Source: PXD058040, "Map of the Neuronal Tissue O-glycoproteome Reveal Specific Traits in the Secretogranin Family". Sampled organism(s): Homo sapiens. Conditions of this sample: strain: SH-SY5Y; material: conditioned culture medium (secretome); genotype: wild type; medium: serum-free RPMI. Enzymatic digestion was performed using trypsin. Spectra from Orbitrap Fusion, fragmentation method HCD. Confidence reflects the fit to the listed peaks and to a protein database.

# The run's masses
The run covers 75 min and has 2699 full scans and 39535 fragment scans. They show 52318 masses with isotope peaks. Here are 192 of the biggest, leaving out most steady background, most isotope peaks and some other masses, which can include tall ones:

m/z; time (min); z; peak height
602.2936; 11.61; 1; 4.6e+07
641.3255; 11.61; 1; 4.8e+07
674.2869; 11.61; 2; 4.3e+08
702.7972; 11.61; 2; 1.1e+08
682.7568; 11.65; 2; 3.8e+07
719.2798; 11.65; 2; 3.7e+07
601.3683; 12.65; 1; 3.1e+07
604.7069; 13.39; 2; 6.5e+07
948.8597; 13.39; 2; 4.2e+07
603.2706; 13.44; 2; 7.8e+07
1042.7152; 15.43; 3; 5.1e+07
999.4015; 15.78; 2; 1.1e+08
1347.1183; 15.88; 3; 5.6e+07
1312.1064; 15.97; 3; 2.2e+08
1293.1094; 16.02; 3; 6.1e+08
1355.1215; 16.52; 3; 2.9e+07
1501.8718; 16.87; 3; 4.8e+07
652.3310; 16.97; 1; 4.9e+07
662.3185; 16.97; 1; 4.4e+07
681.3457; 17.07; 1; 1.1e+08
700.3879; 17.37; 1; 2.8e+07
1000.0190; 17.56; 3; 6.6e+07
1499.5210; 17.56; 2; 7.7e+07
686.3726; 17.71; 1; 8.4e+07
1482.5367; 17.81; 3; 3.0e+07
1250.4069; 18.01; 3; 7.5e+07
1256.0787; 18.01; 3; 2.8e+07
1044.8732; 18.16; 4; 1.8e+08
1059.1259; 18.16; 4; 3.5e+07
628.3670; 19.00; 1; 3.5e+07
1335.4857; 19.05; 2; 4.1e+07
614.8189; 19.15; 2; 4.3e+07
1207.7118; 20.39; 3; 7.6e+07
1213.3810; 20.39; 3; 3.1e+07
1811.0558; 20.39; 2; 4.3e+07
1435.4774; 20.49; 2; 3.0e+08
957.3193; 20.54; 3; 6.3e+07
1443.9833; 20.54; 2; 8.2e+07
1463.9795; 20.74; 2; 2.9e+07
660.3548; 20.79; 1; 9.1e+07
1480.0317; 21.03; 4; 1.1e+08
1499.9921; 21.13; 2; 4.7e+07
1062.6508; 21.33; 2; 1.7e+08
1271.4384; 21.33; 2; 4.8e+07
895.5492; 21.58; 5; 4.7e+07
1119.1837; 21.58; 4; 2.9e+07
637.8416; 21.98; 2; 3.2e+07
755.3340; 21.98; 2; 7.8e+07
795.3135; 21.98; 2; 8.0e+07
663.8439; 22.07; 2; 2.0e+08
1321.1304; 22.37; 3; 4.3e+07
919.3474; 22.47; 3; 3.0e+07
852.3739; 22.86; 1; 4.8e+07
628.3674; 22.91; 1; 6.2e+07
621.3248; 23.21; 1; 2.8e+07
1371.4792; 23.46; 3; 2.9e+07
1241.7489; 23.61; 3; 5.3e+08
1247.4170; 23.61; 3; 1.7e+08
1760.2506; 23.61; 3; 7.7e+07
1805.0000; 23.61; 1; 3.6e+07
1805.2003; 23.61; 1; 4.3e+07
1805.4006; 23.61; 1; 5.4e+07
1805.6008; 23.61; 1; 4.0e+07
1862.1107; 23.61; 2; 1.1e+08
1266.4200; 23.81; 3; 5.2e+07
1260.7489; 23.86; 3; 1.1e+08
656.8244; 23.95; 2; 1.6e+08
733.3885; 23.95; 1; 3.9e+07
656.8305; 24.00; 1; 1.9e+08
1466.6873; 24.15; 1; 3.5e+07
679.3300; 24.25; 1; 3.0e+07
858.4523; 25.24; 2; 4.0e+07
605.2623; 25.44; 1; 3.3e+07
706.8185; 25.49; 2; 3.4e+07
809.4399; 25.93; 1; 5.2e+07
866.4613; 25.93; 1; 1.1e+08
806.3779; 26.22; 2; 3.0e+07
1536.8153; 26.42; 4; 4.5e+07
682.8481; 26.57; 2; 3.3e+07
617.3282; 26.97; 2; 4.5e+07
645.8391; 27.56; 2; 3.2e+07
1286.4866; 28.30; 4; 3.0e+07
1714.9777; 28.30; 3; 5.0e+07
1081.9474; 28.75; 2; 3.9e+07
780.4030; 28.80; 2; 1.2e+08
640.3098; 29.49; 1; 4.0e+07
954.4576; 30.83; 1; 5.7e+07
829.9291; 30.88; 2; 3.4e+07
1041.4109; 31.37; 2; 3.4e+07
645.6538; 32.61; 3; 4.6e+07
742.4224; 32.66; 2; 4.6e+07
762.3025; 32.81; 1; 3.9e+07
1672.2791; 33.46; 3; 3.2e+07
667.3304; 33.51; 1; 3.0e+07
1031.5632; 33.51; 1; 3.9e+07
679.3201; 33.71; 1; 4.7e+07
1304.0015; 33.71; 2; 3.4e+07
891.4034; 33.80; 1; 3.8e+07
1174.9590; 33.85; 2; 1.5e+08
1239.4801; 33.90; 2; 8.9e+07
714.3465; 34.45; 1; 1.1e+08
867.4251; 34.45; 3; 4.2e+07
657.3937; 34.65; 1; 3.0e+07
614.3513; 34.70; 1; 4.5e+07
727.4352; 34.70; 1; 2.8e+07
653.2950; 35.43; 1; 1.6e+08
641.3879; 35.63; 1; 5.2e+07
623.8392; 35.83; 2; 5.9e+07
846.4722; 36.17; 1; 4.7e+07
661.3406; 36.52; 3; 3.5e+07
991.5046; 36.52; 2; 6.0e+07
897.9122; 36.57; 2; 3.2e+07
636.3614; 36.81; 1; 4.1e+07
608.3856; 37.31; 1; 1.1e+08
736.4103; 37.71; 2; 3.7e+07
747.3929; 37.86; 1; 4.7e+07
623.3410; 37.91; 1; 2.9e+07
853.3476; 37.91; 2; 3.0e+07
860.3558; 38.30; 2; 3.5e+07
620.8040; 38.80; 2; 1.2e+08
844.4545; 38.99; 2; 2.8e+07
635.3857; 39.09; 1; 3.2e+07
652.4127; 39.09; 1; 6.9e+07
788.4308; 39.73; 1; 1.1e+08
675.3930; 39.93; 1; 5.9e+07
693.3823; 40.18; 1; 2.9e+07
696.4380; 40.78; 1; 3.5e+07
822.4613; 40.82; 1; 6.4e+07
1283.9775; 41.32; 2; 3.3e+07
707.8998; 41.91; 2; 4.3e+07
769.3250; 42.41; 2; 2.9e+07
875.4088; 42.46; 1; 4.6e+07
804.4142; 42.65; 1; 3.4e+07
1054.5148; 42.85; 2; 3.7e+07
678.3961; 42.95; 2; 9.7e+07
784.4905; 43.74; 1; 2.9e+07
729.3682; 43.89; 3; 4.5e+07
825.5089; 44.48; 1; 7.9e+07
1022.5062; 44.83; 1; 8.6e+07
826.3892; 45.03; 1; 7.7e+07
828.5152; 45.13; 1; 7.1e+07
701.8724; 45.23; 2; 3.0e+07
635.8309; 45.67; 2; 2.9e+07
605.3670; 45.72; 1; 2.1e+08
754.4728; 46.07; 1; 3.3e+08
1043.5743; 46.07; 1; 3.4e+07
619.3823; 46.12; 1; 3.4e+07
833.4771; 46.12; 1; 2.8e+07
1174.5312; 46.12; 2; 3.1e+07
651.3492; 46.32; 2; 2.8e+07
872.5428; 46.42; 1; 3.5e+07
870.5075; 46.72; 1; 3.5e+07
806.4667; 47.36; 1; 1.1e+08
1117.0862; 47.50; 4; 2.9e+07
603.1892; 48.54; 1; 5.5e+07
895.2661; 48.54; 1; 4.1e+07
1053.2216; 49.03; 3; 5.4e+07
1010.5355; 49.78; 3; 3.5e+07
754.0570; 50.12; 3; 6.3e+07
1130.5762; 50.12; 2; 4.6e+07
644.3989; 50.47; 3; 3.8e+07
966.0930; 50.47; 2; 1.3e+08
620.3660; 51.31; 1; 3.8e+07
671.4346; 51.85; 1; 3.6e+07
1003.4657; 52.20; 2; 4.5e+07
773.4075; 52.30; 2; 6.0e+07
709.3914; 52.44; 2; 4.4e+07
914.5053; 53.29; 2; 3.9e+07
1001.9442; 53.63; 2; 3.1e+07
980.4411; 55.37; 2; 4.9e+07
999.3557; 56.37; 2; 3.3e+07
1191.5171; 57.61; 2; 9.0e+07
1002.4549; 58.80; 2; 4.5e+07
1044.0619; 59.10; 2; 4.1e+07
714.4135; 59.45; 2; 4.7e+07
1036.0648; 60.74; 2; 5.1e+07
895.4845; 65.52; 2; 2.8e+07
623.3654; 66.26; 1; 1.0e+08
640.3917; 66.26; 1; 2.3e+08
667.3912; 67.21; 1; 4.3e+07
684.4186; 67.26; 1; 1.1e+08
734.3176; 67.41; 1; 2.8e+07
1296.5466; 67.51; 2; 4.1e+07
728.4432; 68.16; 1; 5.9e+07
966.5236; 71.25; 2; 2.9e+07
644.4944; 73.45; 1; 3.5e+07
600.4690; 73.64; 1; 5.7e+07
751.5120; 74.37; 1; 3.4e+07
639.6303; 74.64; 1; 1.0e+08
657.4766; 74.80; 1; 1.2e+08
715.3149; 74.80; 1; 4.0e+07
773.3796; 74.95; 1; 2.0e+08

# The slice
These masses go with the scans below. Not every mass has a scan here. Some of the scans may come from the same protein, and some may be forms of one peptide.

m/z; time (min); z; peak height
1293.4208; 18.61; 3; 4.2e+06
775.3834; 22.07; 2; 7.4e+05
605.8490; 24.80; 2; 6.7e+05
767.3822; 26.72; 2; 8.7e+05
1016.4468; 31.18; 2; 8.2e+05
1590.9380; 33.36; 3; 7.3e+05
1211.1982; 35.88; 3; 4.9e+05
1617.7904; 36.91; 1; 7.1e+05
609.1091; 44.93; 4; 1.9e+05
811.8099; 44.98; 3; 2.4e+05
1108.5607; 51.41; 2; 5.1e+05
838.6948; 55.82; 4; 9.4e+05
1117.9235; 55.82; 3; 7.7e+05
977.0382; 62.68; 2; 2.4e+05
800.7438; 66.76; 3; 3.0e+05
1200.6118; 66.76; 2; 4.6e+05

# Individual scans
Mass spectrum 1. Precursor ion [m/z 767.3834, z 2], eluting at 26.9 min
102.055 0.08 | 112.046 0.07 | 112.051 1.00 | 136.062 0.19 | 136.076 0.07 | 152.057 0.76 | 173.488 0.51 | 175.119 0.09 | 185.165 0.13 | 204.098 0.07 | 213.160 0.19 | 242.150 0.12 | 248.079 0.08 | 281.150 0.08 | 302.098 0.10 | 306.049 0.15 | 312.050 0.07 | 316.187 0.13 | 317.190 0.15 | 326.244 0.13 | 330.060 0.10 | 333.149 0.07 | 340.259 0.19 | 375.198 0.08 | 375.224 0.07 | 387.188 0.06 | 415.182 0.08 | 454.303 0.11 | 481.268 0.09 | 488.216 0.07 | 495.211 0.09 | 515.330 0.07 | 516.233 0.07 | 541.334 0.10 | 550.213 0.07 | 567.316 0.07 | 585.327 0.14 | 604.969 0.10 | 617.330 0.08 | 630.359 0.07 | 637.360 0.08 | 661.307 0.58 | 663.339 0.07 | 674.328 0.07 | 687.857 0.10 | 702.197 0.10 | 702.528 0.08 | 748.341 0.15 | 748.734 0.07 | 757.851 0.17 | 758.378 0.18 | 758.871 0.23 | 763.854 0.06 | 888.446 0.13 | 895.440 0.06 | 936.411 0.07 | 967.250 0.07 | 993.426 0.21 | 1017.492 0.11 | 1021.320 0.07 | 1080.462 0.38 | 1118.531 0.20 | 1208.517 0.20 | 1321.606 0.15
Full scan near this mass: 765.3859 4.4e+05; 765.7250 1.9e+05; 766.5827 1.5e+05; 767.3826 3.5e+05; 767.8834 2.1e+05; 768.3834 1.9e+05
Ions assigned: y1 +R at 175.12 | y3 +AE at 375.20 | y8 at 936.41 | y9 +G at 993.43 | y10 +S at 1080.46 | y11 +Q at 1208.52 | y12 +L at 1321.61 | y12 2+ at 661.31 | b2 +VI at 213.16 | b3 +L at 326.24 | b4 +Q at 454.30 | b5 +S at 541.33 | y9-H2O 2+ at 488.22 | a2 at 185.17 | precursor-H2O 2+ at 758.38 | precursor-NH3 2+ at 758.87 | imm(E) at 102.06
Best candidate: VILQSGSDMVEAER
How sure: 0.99
From: Complement C3 (C3, Q2UVX4, Bos taurus), a common contaminant

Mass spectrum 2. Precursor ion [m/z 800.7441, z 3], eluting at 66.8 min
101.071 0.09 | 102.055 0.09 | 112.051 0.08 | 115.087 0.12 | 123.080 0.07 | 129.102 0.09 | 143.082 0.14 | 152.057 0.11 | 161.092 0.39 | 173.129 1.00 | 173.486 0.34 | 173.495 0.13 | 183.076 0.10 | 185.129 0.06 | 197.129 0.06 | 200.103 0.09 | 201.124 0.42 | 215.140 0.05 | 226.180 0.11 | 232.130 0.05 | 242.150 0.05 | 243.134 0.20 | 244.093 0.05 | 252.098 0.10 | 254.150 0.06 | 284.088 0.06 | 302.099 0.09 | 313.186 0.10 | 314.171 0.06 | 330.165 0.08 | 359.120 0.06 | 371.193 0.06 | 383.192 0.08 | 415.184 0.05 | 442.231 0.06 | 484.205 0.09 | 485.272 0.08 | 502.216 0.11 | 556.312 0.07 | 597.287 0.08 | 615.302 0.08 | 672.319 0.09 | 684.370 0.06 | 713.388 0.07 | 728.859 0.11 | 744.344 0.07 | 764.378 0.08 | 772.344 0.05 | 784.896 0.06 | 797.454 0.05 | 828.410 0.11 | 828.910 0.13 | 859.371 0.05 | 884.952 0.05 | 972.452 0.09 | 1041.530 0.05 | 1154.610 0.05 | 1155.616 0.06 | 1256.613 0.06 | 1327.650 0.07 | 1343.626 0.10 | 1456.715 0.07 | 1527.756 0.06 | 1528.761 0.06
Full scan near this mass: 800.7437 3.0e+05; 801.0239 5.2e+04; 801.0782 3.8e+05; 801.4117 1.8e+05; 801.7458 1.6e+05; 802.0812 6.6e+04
Ions assigned: y2 +AA at 161.09 | y3 +A at 232.13 | b2 +SL at 201.12 | b3 +E at 330.17 | b5 +GD at 502.22 | b6 +L at 615.30 | b7 +E at 744.34 | b8 +D at 859.37 | b9 +L at 972.45 | b12 +KDQ at 1343.63 | b12 2+ at 672.32 | b13 +I at 1456.72 | b13 2+ at 728.86 | b14 +A at 1527.76 | b14 2+ at 764.38 | b15 2+ +Q at 828.41 | b16 2+ +L at 884.95 | y2-H2O at 143.08 | y6-H2O at 485.27 | b5-H2O at 484.21 | b6-H2O at 597.29 | a2 at 173.13 | internal IA at 185.13 | internal AQ at 200.10 | internal LE-CO at 215.14 | internal QI at 242.15 | internal LE at 243.13 | internal DQ at 244.09 | internal EGD-H2O at 284.09 | internal EGD at 302.10 | internal QIA at 313.19 | internal LEA at 314.17 | internal QLE at 371.19 | internal LEGD at 415.18 | internal AQLE at 442.23 | imm(Q) at 101.07 | imm(E) at 102.06 | b15 2+ M+1 at 828.91 | b14 M+1 at 1528.76
Best candidate: SLEGDLEDLKDQIAQLEASLAAA
How sure: 0.99
From: Lamin-B1 (LMNB1, P20700)

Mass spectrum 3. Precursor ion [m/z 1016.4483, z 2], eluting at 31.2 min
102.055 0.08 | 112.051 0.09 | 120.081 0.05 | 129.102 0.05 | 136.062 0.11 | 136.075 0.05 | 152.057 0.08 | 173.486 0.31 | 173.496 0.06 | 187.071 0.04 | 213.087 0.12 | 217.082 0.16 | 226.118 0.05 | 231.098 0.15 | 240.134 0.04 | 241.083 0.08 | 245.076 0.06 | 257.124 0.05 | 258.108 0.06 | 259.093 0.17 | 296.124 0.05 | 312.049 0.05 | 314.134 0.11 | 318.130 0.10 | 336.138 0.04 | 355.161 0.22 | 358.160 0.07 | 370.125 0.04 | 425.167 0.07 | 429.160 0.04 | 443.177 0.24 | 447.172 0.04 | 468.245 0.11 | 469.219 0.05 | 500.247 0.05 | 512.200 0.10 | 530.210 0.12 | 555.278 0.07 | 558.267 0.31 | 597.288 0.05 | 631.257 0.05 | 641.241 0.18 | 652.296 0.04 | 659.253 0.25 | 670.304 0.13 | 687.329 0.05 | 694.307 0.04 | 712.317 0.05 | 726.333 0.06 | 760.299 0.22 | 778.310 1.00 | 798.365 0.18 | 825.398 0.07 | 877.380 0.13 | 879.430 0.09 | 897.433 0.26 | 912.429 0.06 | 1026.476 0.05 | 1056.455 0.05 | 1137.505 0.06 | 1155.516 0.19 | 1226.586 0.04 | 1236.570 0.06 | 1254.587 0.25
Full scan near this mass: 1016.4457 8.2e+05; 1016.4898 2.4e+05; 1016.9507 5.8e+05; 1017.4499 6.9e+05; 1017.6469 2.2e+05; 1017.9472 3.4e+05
Ions assigned: y3 +SET at 336.14 | y7 at 778.31 | y8 +V at 877.38 | b2 +EE at 259.09 | b3 +V at 358.16 | b6 +PAA at 597.29 | b7 +D at 712.32 | b8 +L at 825.40 | b9 +S at 912.43 | b11 +DQ at 1155.52 | b12 +V at 1254.59 | y3-H2O at 318.13 | y4-H2O at 447.17 | y7-H2O at 760.30 | b2-H2O at 241.08 | b7-H2O at 694.31 | b11-H2O at 1137.51 | b12-H2O at 1236.57 | a1 at 102.06 | a2 at 231.10 | a12 at 1226.59 | internal PAA at 240.13 | internal AAD at 258.11 | internal PDT-H2O at 296.12 | internal PDT at 314.13 | internal PAAD at 355.16 | internal PDTE at 443.18 | internal PAADL at 468.25 | internal PDTES at 530.21 | internal PAADLS at 555.28 | internal PDTESE at 659.25
Best candidate: EEVPAADLSDQVPDTESET
How sure: 0.99
From: Complement C3 (C3, Q2UVX4, Bos taurus), a common contaminant

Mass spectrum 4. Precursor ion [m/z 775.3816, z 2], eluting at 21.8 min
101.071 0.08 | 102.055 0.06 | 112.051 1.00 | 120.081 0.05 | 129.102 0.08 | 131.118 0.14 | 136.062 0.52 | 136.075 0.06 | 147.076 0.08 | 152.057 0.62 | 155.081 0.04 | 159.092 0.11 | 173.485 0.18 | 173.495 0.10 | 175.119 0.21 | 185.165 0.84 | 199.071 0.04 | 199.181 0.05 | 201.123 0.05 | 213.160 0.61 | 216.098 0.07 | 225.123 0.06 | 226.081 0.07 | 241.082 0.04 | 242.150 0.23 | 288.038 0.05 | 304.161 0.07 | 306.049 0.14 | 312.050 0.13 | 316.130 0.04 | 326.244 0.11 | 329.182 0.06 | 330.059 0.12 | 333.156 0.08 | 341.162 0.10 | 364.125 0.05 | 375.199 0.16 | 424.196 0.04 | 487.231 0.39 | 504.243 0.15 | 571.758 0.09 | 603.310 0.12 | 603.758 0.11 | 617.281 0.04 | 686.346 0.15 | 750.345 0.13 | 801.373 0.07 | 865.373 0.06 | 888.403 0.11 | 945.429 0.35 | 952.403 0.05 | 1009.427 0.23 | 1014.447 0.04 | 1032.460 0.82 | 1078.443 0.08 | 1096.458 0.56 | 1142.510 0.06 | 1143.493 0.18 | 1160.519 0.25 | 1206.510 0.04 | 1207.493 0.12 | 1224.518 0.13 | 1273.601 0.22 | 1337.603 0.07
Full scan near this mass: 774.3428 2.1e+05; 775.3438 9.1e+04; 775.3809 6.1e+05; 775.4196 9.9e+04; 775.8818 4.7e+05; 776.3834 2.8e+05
Against scan 1, this peptide measures about 16.00 Da heavier. Recurring here: that scan's b2, b3, y1 and y3. Shifted by that mass: scan 1's y8 to 952.40, y9 to 1009.43, y10 to 1096.46, y11 to 1224.52, y12 to 1337.60.
Ions assigned: y1 +R at 175.12 | y2 +E at 304.16 | y3 +A at 375.20 | y4 +E at 504.24 | y5 +V at 603.31 | y6 +M[Oxidation] at 750.35 | y7 +D at 865.37 | y8 +S at 952.40 | y9 +G at 1009.43 | y10 +S at 1096.46 | y11 +Q at 1224.52 | y12 +L at 1337.60 | b2 +VI at 213.16 | b3 +L at 326.24 | y6-CH4SO at 686.35 | y7-CH4SO at 801.37 | y8-CH4SO at 888.40 | y9-CH4SO at 945.43 | y10-CH4SO at 1032.46 | y10-H2O at 1078.44 | y11-CH4SO at 1160.52 | y11-H2O at 1206.51 | y11-NH3 at 1207.49 | y11-H2O 2+ at 603.76 | y12-CH4SO at 1273.60 | a2 at 185.17 | internal LQS at 329.18 | imm(Q) at 101.07 | imm(E) at 102.06
Best candidate: VILQSGSDM[Oxidation]VEAER
How sure: 0.99
From: Complement C3 (C3, Q2UVX4, Bos taurus), a common contaminant

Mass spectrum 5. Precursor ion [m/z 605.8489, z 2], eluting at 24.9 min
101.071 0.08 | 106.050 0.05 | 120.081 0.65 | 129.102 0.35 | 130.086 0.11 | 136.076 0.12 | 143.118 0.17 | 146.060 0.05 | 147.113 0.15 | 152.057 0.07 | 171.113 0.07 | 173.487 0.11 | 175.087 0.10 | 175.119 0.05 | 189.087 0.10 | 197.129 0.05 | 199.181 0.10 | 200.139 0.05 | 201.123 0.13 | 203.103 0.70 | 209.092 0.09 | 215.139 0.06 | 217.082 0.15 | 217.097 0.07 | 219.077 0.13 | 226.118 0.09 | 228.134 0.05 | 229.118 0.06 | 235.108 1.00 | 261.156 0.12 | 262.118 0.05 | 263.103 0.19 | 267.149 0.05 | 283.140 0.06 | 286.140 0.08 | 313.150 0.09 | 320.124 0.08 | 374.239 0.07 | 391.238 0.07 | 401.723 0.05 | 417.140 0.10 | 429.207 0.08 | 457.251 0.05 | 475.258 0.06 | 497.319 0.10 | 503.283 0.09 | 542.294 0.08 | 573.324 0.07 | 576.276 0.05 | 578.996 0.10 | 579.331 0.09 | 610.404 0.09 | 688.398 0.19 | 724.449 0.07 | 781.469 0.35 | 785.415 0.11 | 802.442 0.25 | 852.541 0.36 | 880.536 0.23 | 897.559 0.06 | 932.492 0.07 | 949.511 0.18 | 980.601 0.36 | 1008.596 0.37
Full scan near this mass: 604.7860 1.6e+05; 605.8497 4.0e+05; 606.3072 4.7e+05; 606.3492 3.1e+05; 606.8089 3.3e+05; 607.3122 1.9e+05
Ions assigned: y1 +S at 106.05 | y2 +P at 203.10 | b4 at 497.32 | b5 +L at 610.40 | b6 +N at 724.45 | b7 +G at 781.47 | b7 2+ at 391.24 | b8 +V at 880.54 | b9 +Q at 1008.60 | y3-H2O at 313.15 | a8 at 852.54 | a9 at 980.60 | imm(Q) at 101.07
Best candidate: RQVLLNGVQPS
How sure: 0.99
From: Complement C3 (C3, Q2UVX4, Bos taurus), a common contaminant

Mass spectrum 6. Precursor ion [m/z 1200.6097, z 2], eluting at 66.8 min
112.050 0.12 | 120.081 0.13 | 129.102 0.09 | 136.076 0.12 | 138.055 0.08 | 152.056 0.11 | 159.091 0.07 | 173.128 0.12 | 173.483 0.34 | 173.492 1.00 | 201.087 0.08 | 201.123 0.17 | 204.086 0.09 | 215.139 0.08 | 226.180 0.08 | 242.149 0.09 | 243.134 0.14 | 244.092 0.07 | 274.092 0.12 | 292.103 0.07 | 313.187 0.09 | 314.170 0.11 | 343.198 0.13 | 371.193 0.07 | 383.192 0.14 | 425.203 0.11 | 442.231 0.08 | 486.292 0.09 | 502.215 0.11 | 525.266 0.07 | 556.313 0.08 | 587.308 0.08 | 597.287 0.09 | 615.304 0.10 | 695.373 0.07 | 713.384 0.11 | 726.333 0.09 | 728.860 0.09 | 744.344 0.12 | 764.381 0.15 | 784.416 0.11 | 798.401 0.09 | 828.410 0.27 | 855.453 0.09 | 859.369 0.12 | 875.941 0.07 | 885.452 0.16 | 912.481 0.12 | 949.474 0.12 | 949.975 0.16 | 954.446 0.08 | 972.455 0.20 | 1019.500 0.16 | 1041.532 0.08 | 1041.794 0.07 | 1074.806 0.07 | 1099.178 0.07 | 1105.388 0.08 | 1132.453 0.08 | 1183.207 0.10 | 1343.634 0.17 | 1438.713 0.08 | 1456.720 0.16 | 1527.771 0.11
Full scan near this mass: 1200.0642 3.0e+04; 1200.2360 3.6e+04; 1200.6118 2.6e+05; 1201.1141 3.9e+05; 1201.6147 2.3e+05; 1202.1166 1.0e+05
Same neutral mass as scan 2, in a different charge state and at about the same time. Shared peaks include scan 2's b7, b8, b9, b12, b13, b13 2+, b14 2+ and b15 2+.
Ions assigned: b2 +SL at 201.12 | b5 +EGD at 502.22 | b6 +L at 615.30 | b7 +E at 744.34 | b8 +D at 859.37 | b9 +L at 972.46 | b12 +KDQ at 1343.63 | b13 +I at 1456.72 | b13 2+ at 728.86 | b14 2+ +A at 764.38 | b15 2+ +Q at 828.41 | b17 2+ +LE at 949.47 | y9-H2O at 855.45 | b6-H2O at 597.29 | b7-H2O at 726.33 | b9-H2O at 954.45 | b13-H2O at 1438.71 | b16-H2O 2+ at 875.94 | b19-H2O 2+ at 1019.50 | a2 at 173.13 | a6 at 587.31 | internal QIA at 313.19 | internal LEA at 314.17 | internal ASLA at 343.20 | internal QLE at 371.19 | internal AQLE at 442.23 | b17 2+ M+1 at 949.98
Best candidate: SLEGDLEDLKDQIAQLEASLAAA
How sure: 0.99
From: Lamin-B1 (LMNB1, P20700)

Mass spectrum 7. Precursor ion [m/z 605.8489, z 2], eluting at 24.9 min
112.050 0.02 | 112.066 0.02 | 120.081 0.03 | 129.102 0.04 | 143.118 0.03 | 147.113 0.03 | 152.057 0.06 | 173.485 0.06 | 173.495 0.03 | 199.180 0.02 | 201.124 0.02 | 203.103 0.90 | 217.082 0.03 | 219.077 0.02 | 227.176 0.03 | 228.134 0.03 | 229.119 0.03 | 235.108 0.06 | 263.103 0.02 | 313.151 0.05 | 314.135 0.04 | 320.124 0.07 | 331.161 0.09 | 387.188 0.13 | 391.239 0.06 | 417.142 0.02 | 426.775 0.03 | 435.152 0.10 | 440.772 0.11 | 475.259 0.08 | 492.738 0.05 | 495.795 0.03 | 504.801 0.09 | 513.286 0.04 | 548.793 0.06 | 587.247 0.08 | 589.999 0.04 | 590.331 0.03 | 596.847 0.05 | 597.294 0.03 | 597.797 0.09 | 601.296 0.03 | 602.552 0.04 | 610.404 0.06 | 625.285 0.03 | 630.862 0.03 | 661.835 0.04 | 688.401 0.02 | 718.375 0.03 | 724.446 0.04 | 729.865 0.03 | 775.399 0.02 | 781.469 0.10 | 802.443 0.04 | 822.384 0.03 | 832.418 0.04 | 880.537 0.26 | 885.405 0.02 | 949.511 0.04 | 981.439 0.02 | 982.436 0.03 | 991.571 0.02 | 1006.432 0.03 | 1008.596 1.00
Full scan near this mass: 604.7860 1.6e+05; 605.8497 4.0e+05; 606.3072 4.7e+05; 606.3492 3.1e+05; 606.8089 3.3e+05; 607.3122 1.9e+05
Same precursor as scan 5 and at about the same time. The peaks in common include that scan's b5, b6, b7, b7 2+, b8, b9 and y2.
Ions assigned: y2 +PS at 203.10 | y3 +Q at 331.16 | y6 +NGV at 601.30 | b5 at 610.40 | b6 +N at 724.45 | b7 +G at 781.47 | b7 2+ at 391.24 | b8 +V at 880.54 | b8 2+ at 440.77 | b9 +Q at 1008.60 | b9 2+ at 504.80 | y3-H2O at 313.15 | y3-NH3 at 314.14 | b9-NH3 at 991.57 | b9-H2O 2+ at 495.80 | precursor-H2O 2+ at 596.85 | internal LL-CO at 199.18 | internal LL at 227.18 | internal QV at 228.13
Best candidate: RQVLLNGVQPS
How sure: 0.99
From: Complement C3 (C3, Q2UVX4, Bos taurus), a common contaminant

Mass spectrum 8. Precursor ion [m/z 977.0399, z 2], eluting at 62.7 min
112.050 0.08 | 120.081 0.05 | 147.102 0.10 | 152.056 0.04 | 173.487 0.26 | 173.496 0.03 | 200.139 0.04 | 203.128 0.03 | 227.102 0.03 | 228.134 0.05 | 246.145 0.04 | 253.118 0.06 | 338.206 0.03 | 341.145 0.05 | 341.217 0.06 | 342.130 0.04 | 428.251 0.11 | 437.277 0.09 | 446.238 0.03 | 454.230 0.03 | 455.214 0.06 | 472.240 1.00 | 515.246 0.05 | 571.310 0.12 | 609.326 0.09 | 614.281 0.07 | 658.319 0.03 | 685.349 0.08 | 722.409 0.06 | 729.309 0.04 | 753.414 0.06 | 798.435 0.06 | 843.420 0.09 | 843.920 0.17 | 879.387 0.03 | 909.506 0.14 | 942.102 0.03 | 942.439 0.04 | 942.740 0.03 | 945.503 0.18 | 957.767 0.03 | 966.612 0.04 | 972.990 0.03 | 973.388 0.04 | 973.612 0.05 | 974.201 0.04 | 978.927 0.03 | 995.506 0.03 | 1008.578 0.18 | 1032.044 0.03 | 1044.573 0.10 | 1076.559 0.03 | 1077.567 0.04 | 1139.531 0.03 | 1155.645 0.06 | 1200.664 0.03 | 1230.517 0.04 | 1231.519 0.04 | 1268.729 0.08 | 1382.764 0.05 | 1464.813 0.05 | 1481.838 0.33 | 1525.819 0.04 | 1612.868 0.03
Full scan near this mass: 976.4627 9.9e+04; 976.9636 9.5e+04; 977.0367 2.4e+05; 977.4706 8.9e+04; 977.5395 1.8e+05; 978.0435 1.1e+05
Ions assigned: y2 +NL at 246.15 | y4 +PE at 472.24 | y5 +V at 571.31 | y6 +N at 685.35 | y7 +L at 798.44 | y8 +F at 945.50 | y9 +V at 1044.57 | y11 +GV at 1200.66 | y14 +PDL at 1525.82 | y15 +S at 1612.87 | b2 +NL at 228.13 | b3 +I at 341.22 | b4 +S at 428.25 | b7 +PDL at 753.41 | b9 +GV at 909.51 | b10 +V at 1008.58 | b11 +F at 1155.65 | b12 +L at 1268.73 | b13 +N at 1382.76 | b14 +V at 1481.84 | y4-H2O at 454.23 | y4-NH3 at 455.21 | b14-NH3 at 1464.81 | a2 at 200.14 | internal PE at 227.10 | internal PEN at 341.15 | imm(F) at 120.08
Best candidate: NLISPDLGVVFLNVPENL
How sure: 0.99
From: Microtubule-associated protein 1B (MAP1B, P46821)

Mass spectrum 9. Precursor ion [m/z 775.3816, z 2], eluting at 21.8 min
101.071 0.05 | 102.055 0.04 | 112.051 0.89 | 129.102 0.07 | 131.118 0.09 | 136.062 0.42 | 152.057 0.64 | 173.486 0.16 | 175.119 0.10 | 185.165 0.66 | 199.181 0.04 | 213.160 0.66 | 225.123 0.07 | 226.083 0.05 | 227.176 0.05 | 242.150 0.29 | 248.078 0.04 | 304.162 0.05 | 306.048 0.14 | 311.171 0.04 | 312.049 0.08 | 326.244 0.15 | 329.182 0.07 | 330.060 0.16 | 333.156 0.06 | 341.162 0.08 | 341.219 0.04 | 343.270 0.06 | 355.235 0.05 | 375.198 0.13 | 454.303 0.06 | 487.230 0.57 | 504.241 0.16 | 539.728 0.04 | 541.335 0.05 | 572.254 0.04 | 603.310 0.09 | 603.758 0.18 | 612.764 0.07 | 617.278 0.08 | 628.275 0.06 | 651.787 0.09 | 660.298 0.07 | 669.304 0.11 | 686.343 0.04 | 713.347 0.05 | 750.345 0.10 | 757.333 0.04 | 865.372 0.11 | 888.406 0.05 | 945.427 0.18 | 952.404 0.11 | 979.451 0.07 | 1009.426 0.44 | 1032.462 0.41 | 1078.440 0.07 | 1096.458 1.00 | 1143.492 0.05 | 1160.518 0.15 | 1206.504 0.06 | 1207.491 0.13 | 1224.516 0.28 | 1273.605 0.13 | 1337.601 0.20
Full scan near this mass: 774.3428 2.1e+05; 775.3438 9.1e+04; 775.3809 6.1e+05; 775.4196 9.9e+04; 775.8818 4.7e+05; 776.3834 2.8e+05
The same precursor as scan 4 and at about the same time. Recurring here: scan 4's y5, y6, y7, y8, y9, y10, y11 and y12.
Ions assigned: y1 +R at 175.12 | y2 +E at 304.16 | y3 +A at 375.20 | y4 +E at 504.24 | y5 +V at 603.31 | y6 +M[Oxidation] at 750.35 | y7 +D at 865.37 | y8 +S at 952.40 | y9 +G at 1009.43 | y10 +S at 1096.46 | y11 +Q at 1224.52 | y11 2+ at 612.76 | y12 +L at 1337.60 | y12 2+ at 669.30 | b2 +VI at 213.16 | b3 +L at 326.24 | b4 +Q at 454.30 | b5 +S at 541.34 | y6-CH4SO at 686.34 | y8-CH4SO at 888.41 | y9-CH4SO at 945.43 | y10-CH4SO at 1032.46 | y10-H2O at 1078.44 | y10-H2O 2+ at 539.73 | y11-CH4SO at 1160.52 | y11-H2O at 1206.50 | y11-NH3 at 1207.49 | y11-H2O 2+ at 603.76 | y12-CH4SO at 1273.61 | y12-H2O 2+ at 660.30 | a2 at 185.17 | internal IL-CO at 199.18 | internal IL at 227.18 | internal LQ at 242.15 | internal LQS-H2O at 311.17 | internal LQS at 329.18 | internal ILQ at 355.24 | imm(Q) at 101.07 | imm(E) at 102.06
Best candidate: VILQSGSDM[Oxidation]VEAER
How sure: 0.99
From: Complement C3 (C3, Q2UVX4, Bos taurus), a common contaminant

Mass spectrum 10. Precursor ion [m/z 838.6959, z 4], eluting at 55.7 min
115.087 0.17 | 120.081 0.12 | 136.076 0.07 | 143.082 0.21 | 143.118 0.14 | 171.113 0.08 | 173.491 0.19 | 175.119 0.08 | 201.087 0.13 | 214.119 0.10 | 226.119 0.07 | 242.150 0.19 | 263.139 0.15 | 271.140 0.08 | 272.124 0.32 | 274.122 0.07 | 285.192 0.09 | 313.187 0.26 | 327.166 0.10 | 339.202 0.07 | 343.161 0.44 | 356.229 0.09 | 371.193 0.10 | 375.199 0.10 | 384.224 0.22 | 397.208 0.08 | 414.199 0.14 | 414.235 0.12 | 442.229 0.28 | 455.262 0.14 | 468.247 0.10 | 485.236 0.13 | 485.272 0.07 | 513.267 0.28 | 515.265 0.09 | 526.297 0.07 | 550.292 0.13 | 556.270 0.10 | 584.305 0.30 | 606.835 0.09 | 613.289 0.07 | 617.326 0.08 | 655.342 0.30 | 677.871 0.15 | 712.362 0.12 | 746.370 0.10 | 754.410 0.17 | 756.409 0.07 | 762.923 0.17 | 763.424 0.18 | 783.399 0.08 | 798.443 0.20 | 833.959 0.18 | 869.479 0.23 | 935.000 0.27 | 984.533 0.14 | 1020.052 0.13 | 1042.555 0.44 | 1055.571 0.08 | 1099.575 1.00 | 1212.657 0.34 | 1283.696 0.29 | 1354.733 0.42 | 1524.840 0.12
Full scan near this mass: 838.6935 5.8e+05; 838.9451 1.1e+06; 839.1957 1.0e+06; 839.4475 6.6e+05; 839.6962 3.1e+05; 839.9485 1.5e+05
Ions assigned: y1 +R at 175.12 | y3 +AE at 375.20 | y5 +LE at 617.33 | y6 +E at 746.37 | y9 +PAK at 1042.56 | y10 +G at 1099.58 | y10 2+ at 550.29 | y11 +I at 1212.66 | y11 2+ at 606.84 | y12 +A at 1283.70 | y13 +A at 1354.73 | y13 2+ at 677.87 | y15 +GI at 1524.84 | y15 2+ at 762.92 | y16 2+ +A at 798.44 | y17 2+ +A at 833.96 | y18 2+ +A at 869.48 | y19 2+ +M at 935.00 | y20 2+ +V at 984.53 | y21 2+ +A at 1020.05 | y22 2+ +A at 1055.57 | b2 +AA at 143.08 | b3 +E at 272.12 | b4 +A at 343.16 | b5 +V at 442.23 | b6 +A at 513.27 | b7 +A at 584.31 | b8 +A at 655.34 | b9 +V at 754.41 | a2 at 115.09 | a5 at 414.24 | a6 at 485.27 | internal AV-CO at 143.12 | internal AV at 171.11 | internal AE at 201.09 | internal AAA at 214.12 | internal GPA at 226.12 | internal AVA at 242.15 | internal AAAG at 271.14 | internal MAA at 274.12 | internal AVAA at 313.19 | internal AIGP at 339.20 | internal AEAV at 371.19 | y15 2+ M+1 at 763.42
Best candidate: AAEAVAAAVGTGATTAAVMAAAGIAAIGPAKELEAER
How sure: 0.99
From: Microtubule-associated protein 1B (MAP1B, P46821)

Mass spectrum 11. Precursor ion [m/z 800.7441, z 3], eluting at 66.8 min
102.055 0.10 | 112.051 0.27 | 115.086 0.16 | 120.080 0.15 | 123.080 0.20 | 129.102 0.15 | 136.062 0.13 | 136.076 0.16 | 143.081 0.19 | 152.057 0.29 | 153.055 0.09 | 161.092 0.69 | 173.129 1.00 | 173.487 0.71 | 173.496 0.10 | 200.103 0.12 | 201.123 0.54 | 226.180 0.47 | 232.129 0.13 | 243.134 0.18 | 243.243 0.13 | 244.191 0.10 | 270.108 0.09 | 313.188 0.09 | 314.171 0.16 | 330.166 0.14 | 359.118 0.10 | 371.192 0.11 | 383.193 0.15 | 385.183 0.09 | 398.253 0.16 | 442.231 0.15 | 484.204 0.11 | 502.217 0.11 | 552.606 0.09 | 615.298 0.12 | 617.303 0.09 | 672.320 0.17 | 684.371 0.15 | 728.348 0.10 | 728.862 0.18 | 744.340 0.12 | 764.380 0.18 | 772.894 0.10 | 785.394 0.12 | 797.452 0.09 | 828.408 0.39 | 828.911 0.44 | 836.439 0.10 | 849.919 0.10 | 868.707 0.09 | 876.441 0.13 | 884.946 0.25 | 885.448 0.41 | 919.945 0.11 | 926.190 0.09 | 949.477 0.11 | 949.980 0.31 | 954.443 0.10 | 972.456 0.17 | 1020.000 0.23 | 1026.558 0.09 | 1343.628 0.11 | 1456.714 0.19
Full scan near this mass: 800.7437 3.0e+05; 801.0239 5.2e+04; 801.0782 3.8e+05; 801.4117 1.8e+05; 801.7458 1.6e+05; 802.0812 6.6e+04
Same precursor as scan 2 and at about the same time. The peaks in common include scan 2's b12 2+, b13, b13 2+, b14 2+, b15 2+, b16 2+, y2 and y3.
Ions assigned: y2 +AA at 161.09 | y3 +A at 232.13 | b2 +SL at 201.12 | b3 +E at 330.17 | b5 +GD at 502.22 | b6 +L at 615.30 | b7 +E at 744.34 | b9 +DL at 972.46 | b12 +KDQ at 1343.63 | b12 2+ at 672.32 | b13 +I at 1456.71 | b13 2+ at 728.86 | b14 2+ +A at 764.38 | b15 2+ +Q at 828.41 | b16 2+ +L at 884.95 | b17 2+ +E at 949.48 | y2-H2O at 143.08 | b5-H2O at 484.20 | b9-H2O at 954.44 | b16-NH3 2+ at 876.44 | b19-NH3 2+ at 1020.00 | a2 at 173.13 | internal AQ at 200.10 | internal LE at 243.13 | internal QIA at 313.19 | internal LEA at 314.17 | internal QLE at 371.19 | internal AQLE at 442.23 | imm(E) at 102.06 | b15 2+ M+1 at 828.91 | b16 2+ M+1 at 885.45
Best candidate: SLEGDLEDLKDQIAQLEASLAAA
How sure: 0.99
From: Lamin-B1 (LMNB1, P20700)

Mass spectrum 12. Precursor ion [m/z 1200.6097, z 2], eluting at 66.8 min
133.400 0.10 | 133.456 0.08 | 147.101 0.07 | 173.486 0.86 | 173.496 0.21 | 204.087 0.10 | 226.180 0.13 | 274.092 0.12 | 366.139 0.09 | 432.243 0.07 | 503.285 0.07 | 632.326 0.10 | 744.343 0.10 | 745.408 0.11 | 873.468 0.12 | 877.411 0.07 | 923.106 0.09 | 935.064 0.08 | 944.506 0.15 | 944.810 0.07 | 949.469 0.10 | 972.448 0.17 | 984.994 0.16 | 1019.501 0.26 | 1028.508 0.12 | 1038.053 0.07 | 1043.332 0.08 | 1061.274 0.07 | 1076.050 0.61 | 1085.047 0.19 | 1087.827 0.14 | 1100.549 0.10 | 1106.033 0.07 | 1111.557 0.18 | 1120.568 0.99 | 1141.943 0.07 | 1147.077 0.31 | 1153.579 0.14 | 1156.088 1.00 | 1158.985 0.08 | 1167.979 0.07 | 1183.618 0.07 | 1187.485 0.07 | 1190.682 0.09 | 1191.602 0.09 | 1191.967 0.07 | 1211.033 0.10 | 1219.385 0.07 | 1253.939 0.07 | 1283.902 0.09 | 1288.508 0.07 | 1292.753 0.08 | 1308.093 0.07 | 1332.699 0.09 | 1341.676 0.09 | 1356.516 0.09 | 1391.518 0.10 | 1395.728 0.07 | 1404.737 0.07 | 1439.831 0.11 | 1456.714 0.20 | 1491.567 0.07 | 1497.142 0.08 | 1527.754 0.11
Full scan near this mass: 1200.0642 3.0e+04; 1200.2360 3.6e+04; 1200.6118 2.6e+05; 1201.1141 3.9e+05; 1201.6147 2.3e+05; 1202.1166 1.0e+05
The same precursor as scan 6 and at about the same time. The peaks in common include that scan's b7, b9, b13 and b17 2+.
Ions assigned: y5 at 432.24 | y6 +A at 503.29 | y7 +E at 632.33 | y8 +L at 745.41 | y9 +Q at 873.47 | y10 +A at 944.51 | b7 at 744.34 | b9 +DL at 972.45 | b10 +K at 1100.55 | b13 +DQI at 1456.71 | b14 +A at 1527.75 | b17 2+ +QLE at 949.47 | b18 2+ +A at 984.99 | b19 2+ +S at 1028.51 | b20 2+ +L at 1085.05 | b21 2+ +A at 1120.57 | b22 2+ +A at 1156.09 | b19-H2O 2+ at 1019.50 | b20-H2O 2+ at 1076.05 | b21-H2O 2+ at 1111.56 | b22-H2O 2+ at 1147.08 | precursor-H2O 2+ at 1191.60
Best candidate: SLEGDLEDLKDQIAQLEASLAAA
How sure: 0.99
From: Lamin-B1 (LMNB1, P20700)

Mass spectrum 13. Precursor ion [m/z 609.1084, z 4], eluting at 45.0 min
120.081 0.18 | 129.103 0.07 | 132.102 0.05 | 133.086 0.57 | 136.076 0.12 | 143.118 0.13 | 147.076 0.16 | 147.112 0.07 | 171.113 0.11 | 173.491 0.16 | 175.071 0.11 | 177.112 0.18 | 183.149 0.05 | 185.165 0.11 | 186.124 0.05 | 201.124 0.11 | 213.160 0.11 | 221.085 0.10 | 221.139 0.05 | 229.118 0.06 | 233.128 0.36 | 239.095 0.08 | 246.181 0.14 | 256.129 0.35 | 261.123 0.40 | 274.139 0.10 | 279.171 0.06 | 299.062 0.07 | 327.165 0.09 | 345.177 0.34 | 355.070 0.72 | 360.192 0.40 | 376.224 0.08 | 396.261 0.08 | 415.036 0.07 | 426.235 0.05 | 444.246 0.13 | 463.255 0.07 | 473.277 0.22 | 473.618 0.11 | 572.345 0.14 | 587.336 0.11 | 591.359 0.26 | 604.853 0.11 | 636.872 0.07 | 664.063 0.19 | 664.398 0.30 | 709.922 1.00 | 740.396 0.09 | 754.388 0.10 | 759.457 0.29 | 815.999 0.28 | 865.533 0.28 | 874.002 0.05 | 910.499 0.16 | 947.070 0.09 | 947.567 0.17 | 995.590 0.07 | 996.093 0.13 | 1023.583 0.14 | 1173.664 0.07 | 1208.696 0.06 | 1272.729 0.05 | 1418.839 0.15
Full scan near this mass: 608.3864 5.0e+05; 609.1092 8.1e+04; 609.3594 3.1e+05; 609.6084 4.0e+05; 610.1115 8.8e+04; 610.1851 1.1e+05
Ions assigned: y1 +K at 147.11 | y2 +V at 246.18 | y6 at 740.40 | y8 +GL at 910.50 | y9 +I at 1023.58 | y10 +K[Carbamidomethyl] at 1208.70 | y10 2+ at 604.85 | y12 +PL at 1418.84 | y12 2+ at 709.92 | y12 3+ at 473.62 | y13 2+ +V at 759.46 | y14 2+ +I at 816.00 | y15 2+ +V at 865.53 | y16 2+ +Y at 947.07 | y17 2+ +P at 995.59 | y17 3+ at 664.06 | b2 +SS at 175.07 | b3 +V at 274.14 | b4 +A at 345.18 | b5 +V at 444.25 | y1-H2O at 129.10 | b3-H2O at 256.13 | b4-H2O at 327.17 | b5-H2O at 426.24 | a2 at 147.08 | internal VA-CO at 143.12 | internal VA at 171.11 | internal VI-CO at 185.17 | internal EV-CO at 201.12 | internal VI at 213.16 | internal EV at 229.12 | internal PY-CO at 233.13 | internal PY at 261.12 | internal VPY at 360.19 | internal YVI at 376.22 | internal PLK[Carbamidomethyl] at 396.26 | internal PYVI at 473.28 | internal PYVIV at 572.35 | imm(Y) at 136.08 | y17 3+ M+1 at 664.40 | y16 2+ M+1 at 947.57 | y17 2+ M+1 at 996.09
Best candidate: SSVAVPYVIVPLK[Carbamidomethyl]IGLHEVEVK
How sure: 0.90
From: Complement C3 (C3, Q2UVX4, Bos taurus), a common contaminant

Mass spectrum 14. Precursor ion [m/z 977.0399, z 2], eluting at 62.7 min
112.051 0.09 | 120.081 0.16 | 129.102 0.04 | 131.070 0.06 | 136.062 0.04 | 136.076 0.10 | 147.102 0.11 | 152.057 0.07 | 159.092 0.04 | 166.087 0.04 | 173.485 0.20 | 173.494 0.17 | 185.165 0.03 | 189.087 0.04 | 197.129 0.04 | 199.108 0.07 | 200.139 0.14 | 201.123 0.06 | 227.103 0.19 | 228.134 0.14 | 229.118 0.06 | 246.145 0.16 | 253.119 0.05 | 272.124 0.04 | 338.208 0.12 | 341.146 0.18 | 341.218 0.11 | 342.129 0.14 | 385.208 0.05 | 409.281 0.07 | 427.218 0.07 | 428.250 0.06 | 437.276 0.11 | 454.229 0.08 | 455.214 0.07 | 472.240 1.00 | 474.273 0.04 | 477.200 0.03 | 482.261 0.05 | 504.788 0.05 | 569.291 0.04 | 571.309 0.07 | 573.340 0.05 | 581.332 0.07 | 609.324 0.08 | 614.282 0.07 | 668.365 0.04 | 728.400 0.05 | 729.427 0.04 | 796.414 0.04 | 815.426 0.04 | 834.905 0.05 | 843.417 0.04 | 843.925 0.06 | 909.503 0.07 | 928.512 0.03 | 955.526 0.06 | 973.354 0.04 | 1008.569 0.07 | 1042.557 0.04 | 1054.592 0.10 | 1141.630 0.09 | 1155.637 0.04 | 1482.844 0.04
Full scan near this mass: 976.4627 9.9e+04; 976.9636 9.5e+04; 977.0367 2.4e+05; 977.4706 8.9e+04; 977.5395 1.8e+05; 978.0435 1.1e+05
Same precursor as scan 8 and at about the same time. The peaks in common include scan 8's b3, b4, b9, b10, b11, y2, y4 and y5.
Ions assigned: y2 +NL at 246.15 | y4 +PE at 472.24 | y5 +V at 571.31 | b2 +NL at 228.13 | b3 +I at 341.22 | b4 +S at 428.25 | b9 at 909.50 | b10 +V at 1008.57 | b11 +F at 1155.64 | y2-NH3 at 229.12 | y4-H2O at 454.23 | y4-NH3 at 455.21 | a2 at 200.14 | internal PEN at 341.15 | internal DLGV at 385.21 | internal VFLN at 474.27 | internal PDLGV at 482.26 | internal PDLGVV at 581.33 | imm(F) at 120.08
Best candidate: NLISPDLGVVFLNVPENL
How sure: 0.99
From: Microtubule-associated protein 1B (MAP1B, P46821)

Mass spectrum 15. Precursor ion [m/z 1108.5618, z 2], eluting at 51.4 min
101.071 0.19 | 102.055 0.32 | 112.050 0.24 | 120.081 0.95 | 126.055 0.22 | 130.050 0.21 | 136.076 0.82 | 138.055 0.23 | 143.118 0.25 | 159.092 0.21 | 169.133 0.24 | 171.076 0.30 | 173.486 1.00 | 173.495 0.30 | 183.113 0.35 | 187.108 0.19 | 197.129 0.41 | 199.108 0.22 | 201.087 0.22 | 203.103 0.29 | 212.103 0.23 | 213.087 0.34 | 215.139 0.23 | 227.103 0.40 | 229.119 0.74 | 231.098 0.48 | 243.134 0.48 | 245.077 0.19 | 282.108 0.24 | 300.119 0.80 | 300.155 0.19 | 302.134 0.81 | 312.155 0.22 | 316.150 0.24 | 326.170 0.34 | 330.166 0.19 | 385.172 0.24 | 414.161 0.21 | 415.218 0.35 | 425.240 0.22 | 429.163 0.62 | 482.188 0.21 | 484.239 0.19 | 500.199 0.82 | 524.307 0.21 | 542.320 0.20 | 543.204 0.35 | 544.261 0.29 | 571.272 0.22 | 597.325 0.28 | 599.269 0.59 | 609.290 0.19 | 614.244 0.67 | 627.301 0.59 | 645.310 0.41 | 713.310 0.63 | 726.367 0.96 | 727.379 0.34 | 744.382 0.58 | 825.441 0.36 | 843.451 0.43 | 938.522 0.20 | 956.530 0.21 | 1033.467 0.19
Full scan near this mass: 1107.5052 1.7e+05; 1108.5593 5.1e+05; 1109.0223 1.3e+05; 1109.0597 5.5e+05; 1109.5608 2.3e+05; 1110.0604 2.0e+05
Ions assigned: y10 at 1033.47 | b3 +SDV at 302.13 | b4 +L at 415.22 | b5 +E at 544.26 | b6 +T at 645.31 | b7 +V at 744.38 | b8 +V at 843.45 | b9 +L at 956.53 | y2-H2O at 229.12 | y3-H2O at 330.17 | b6-H2O at 627.30 | b7-H2O at 726.37 | b8-H2O at 825.44 | b9-H2O at 938.52 | internal PSD-H2O at 282.11 | internal PSD at 300.12 | internal EAV at 300.16 | internal NPSD at 414.16 | internal PSDE at 429.16 | internal PSDEA at 500.20 | internal PSDEAV at 599.27 | imm(E) at 102.06
Best candidate: SDVLETVVLINPSDEAVSTEV
How sure: 0.90
From: Microtubule-associated protein 1B (MAP1B, P46821)

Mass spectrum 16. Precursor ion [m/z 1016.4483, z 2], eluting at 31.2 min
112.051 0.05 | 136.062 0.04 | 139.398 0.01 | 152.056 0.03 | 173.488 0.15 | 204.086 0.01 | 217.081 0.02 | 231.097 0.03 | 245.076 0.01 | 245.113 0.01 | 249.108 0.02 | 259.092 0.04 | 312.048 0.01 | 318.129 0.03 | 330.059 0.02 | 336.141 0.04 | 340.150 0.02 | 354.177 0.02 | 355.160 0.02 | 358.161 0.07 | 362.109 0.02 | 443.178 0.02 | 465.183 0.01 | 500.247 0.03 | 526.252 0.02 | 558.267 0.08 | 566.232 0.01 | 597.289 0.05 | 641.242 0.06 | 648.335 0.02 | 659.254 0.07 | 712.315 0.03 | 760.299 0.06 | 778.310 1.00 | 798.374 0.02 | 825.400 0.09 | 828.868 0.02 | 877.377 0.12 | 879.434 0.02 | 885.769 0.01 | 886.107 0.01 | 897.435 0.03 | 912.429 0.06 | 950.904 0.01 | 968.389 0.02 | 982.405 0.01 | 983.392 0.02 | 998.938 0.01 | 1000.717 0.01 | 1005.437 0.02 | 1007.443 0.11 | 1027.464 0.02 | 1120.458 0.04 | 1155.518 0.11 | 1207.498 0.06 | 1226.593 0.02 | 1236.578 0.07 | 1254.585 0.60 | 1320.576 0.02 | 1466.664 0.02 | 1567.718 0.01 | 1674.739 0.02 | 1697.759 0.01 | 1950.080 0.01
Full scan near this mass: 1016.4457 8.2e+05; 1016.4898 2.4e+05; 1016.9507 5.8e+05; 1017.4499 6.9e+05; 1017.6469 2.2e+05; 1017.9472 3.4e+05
The same precursor as scan 3 and at about the same time. The peaks in common include scan 3's b7, b8, b9, b11, b12, y3, y7 and y8.
Ions assigned: y2 +ET at 249.11 | y3 +S at 336.14 | y4 +E at 465.18 | y5 +T at 566.23 | y7 +PD at 778.31 | y8 +V at 877.38 | y9 +Q at 1005.44 | y10 +D at 1120.46 | y11 +S at 1207.50 | y12 +L at 1320.58 | y16 at 1674.74 | b2 +EE at 259.09 | b3 +V at 358.16 | b5 +PA at 526.25 | b6 +A at 597.29 | b7 +D at 712.32 | b8 +L at 825.40 | b9 +S at 912.43 | b10 +D at 1027.46 | b11 +Q at 1155.52 | b12 +V at 1254.59 | b14 +PD at 1466.66 | b15 +T at 1567.72 | y3-H2O at 318.13 | y7-H2O at 760.30 | b3-H2O at 340.15 | b12-H2O at 1236.58 | a2 at 231.10 | a12 at 1226.59 | precursor-H2O 2+ at 1007.44 | internal DT at 217.08 | internal PAAD at 355.16 | internal PDTE at 443.18 | internal PDTESE at 659.25
Best candidate: EEVPAADLSDQVPDTESET
How sure: 0.99
From: Complement C3 (C3, Q2UVX4, Bos taurus), a common contaminant

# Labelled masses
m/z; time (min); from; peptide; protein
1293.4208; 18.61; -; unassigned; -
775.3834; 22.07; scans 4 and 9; VILQSGSDM[Oxidation]VEAER; C3 of Bos taurus, a contaminant
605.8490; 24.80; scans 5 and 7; RQVLLNGVQPS; C3 of Bos taurus, a contaminant
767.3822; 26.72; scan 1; VILQSGSDMVEAER; C3 of Bos taurus, a contaminant
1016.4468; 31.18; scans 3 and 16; EEVPAADLSDQVPDTESET; C3 of Bos taurus, a contaminant
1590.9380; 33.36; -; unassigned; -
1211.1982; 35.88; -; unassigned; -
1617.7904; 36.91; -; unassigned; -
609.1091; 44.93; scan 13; SSVAVPYVIVPLK[Carbamidomethyl]IGLHEVEVK; C3 of Bos taurus, a contaminant
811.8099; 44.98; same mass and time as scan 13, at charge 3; SSVAVPYVIVPLK[Carbamidomethyl]IGLHEVEVK; C3 of Bos taurus, a contaminant
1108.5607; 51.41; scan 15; SDVLETVVLINPSDEAVSTEV; MAP1B
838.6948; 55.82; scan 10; AAEAVAAAVGTGATTAAVMAAAGIAAIGPAKELEAER; MAP1B
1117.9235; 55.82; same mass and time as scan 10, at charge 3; AAEAVAAAVGTGATTAAVMAAAGIAAIGPAKELEAER; MAP1B
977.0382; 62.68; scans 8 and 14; NLISPDLGVVFLNVPENL; MAP1B
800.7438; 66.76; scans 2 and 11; SLEGDLEDLKDQIAQLEASLAAA; LMNB1
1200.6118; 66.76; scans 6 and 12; SLEGDLEDLKDQIAQLEASLAAA; LMNB1

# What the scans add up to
- Scans 1, 3, 4, 5, 7, 9, 13 and 16: 4 peptides of Complement C3 (C3, Q2UVX4, Bos taurus), a common contaminant. These scans cover residues 303-313, 329-342, 891-912 and 959-977 of its 1661 residues.
- Scans 8, 10, 14 and 15: 3 peptides of Microtubule-associated protein 1B (MAP1B, P46821). These scans cover residues 104-124, 348-365 and 791-827 of its 2468 residues.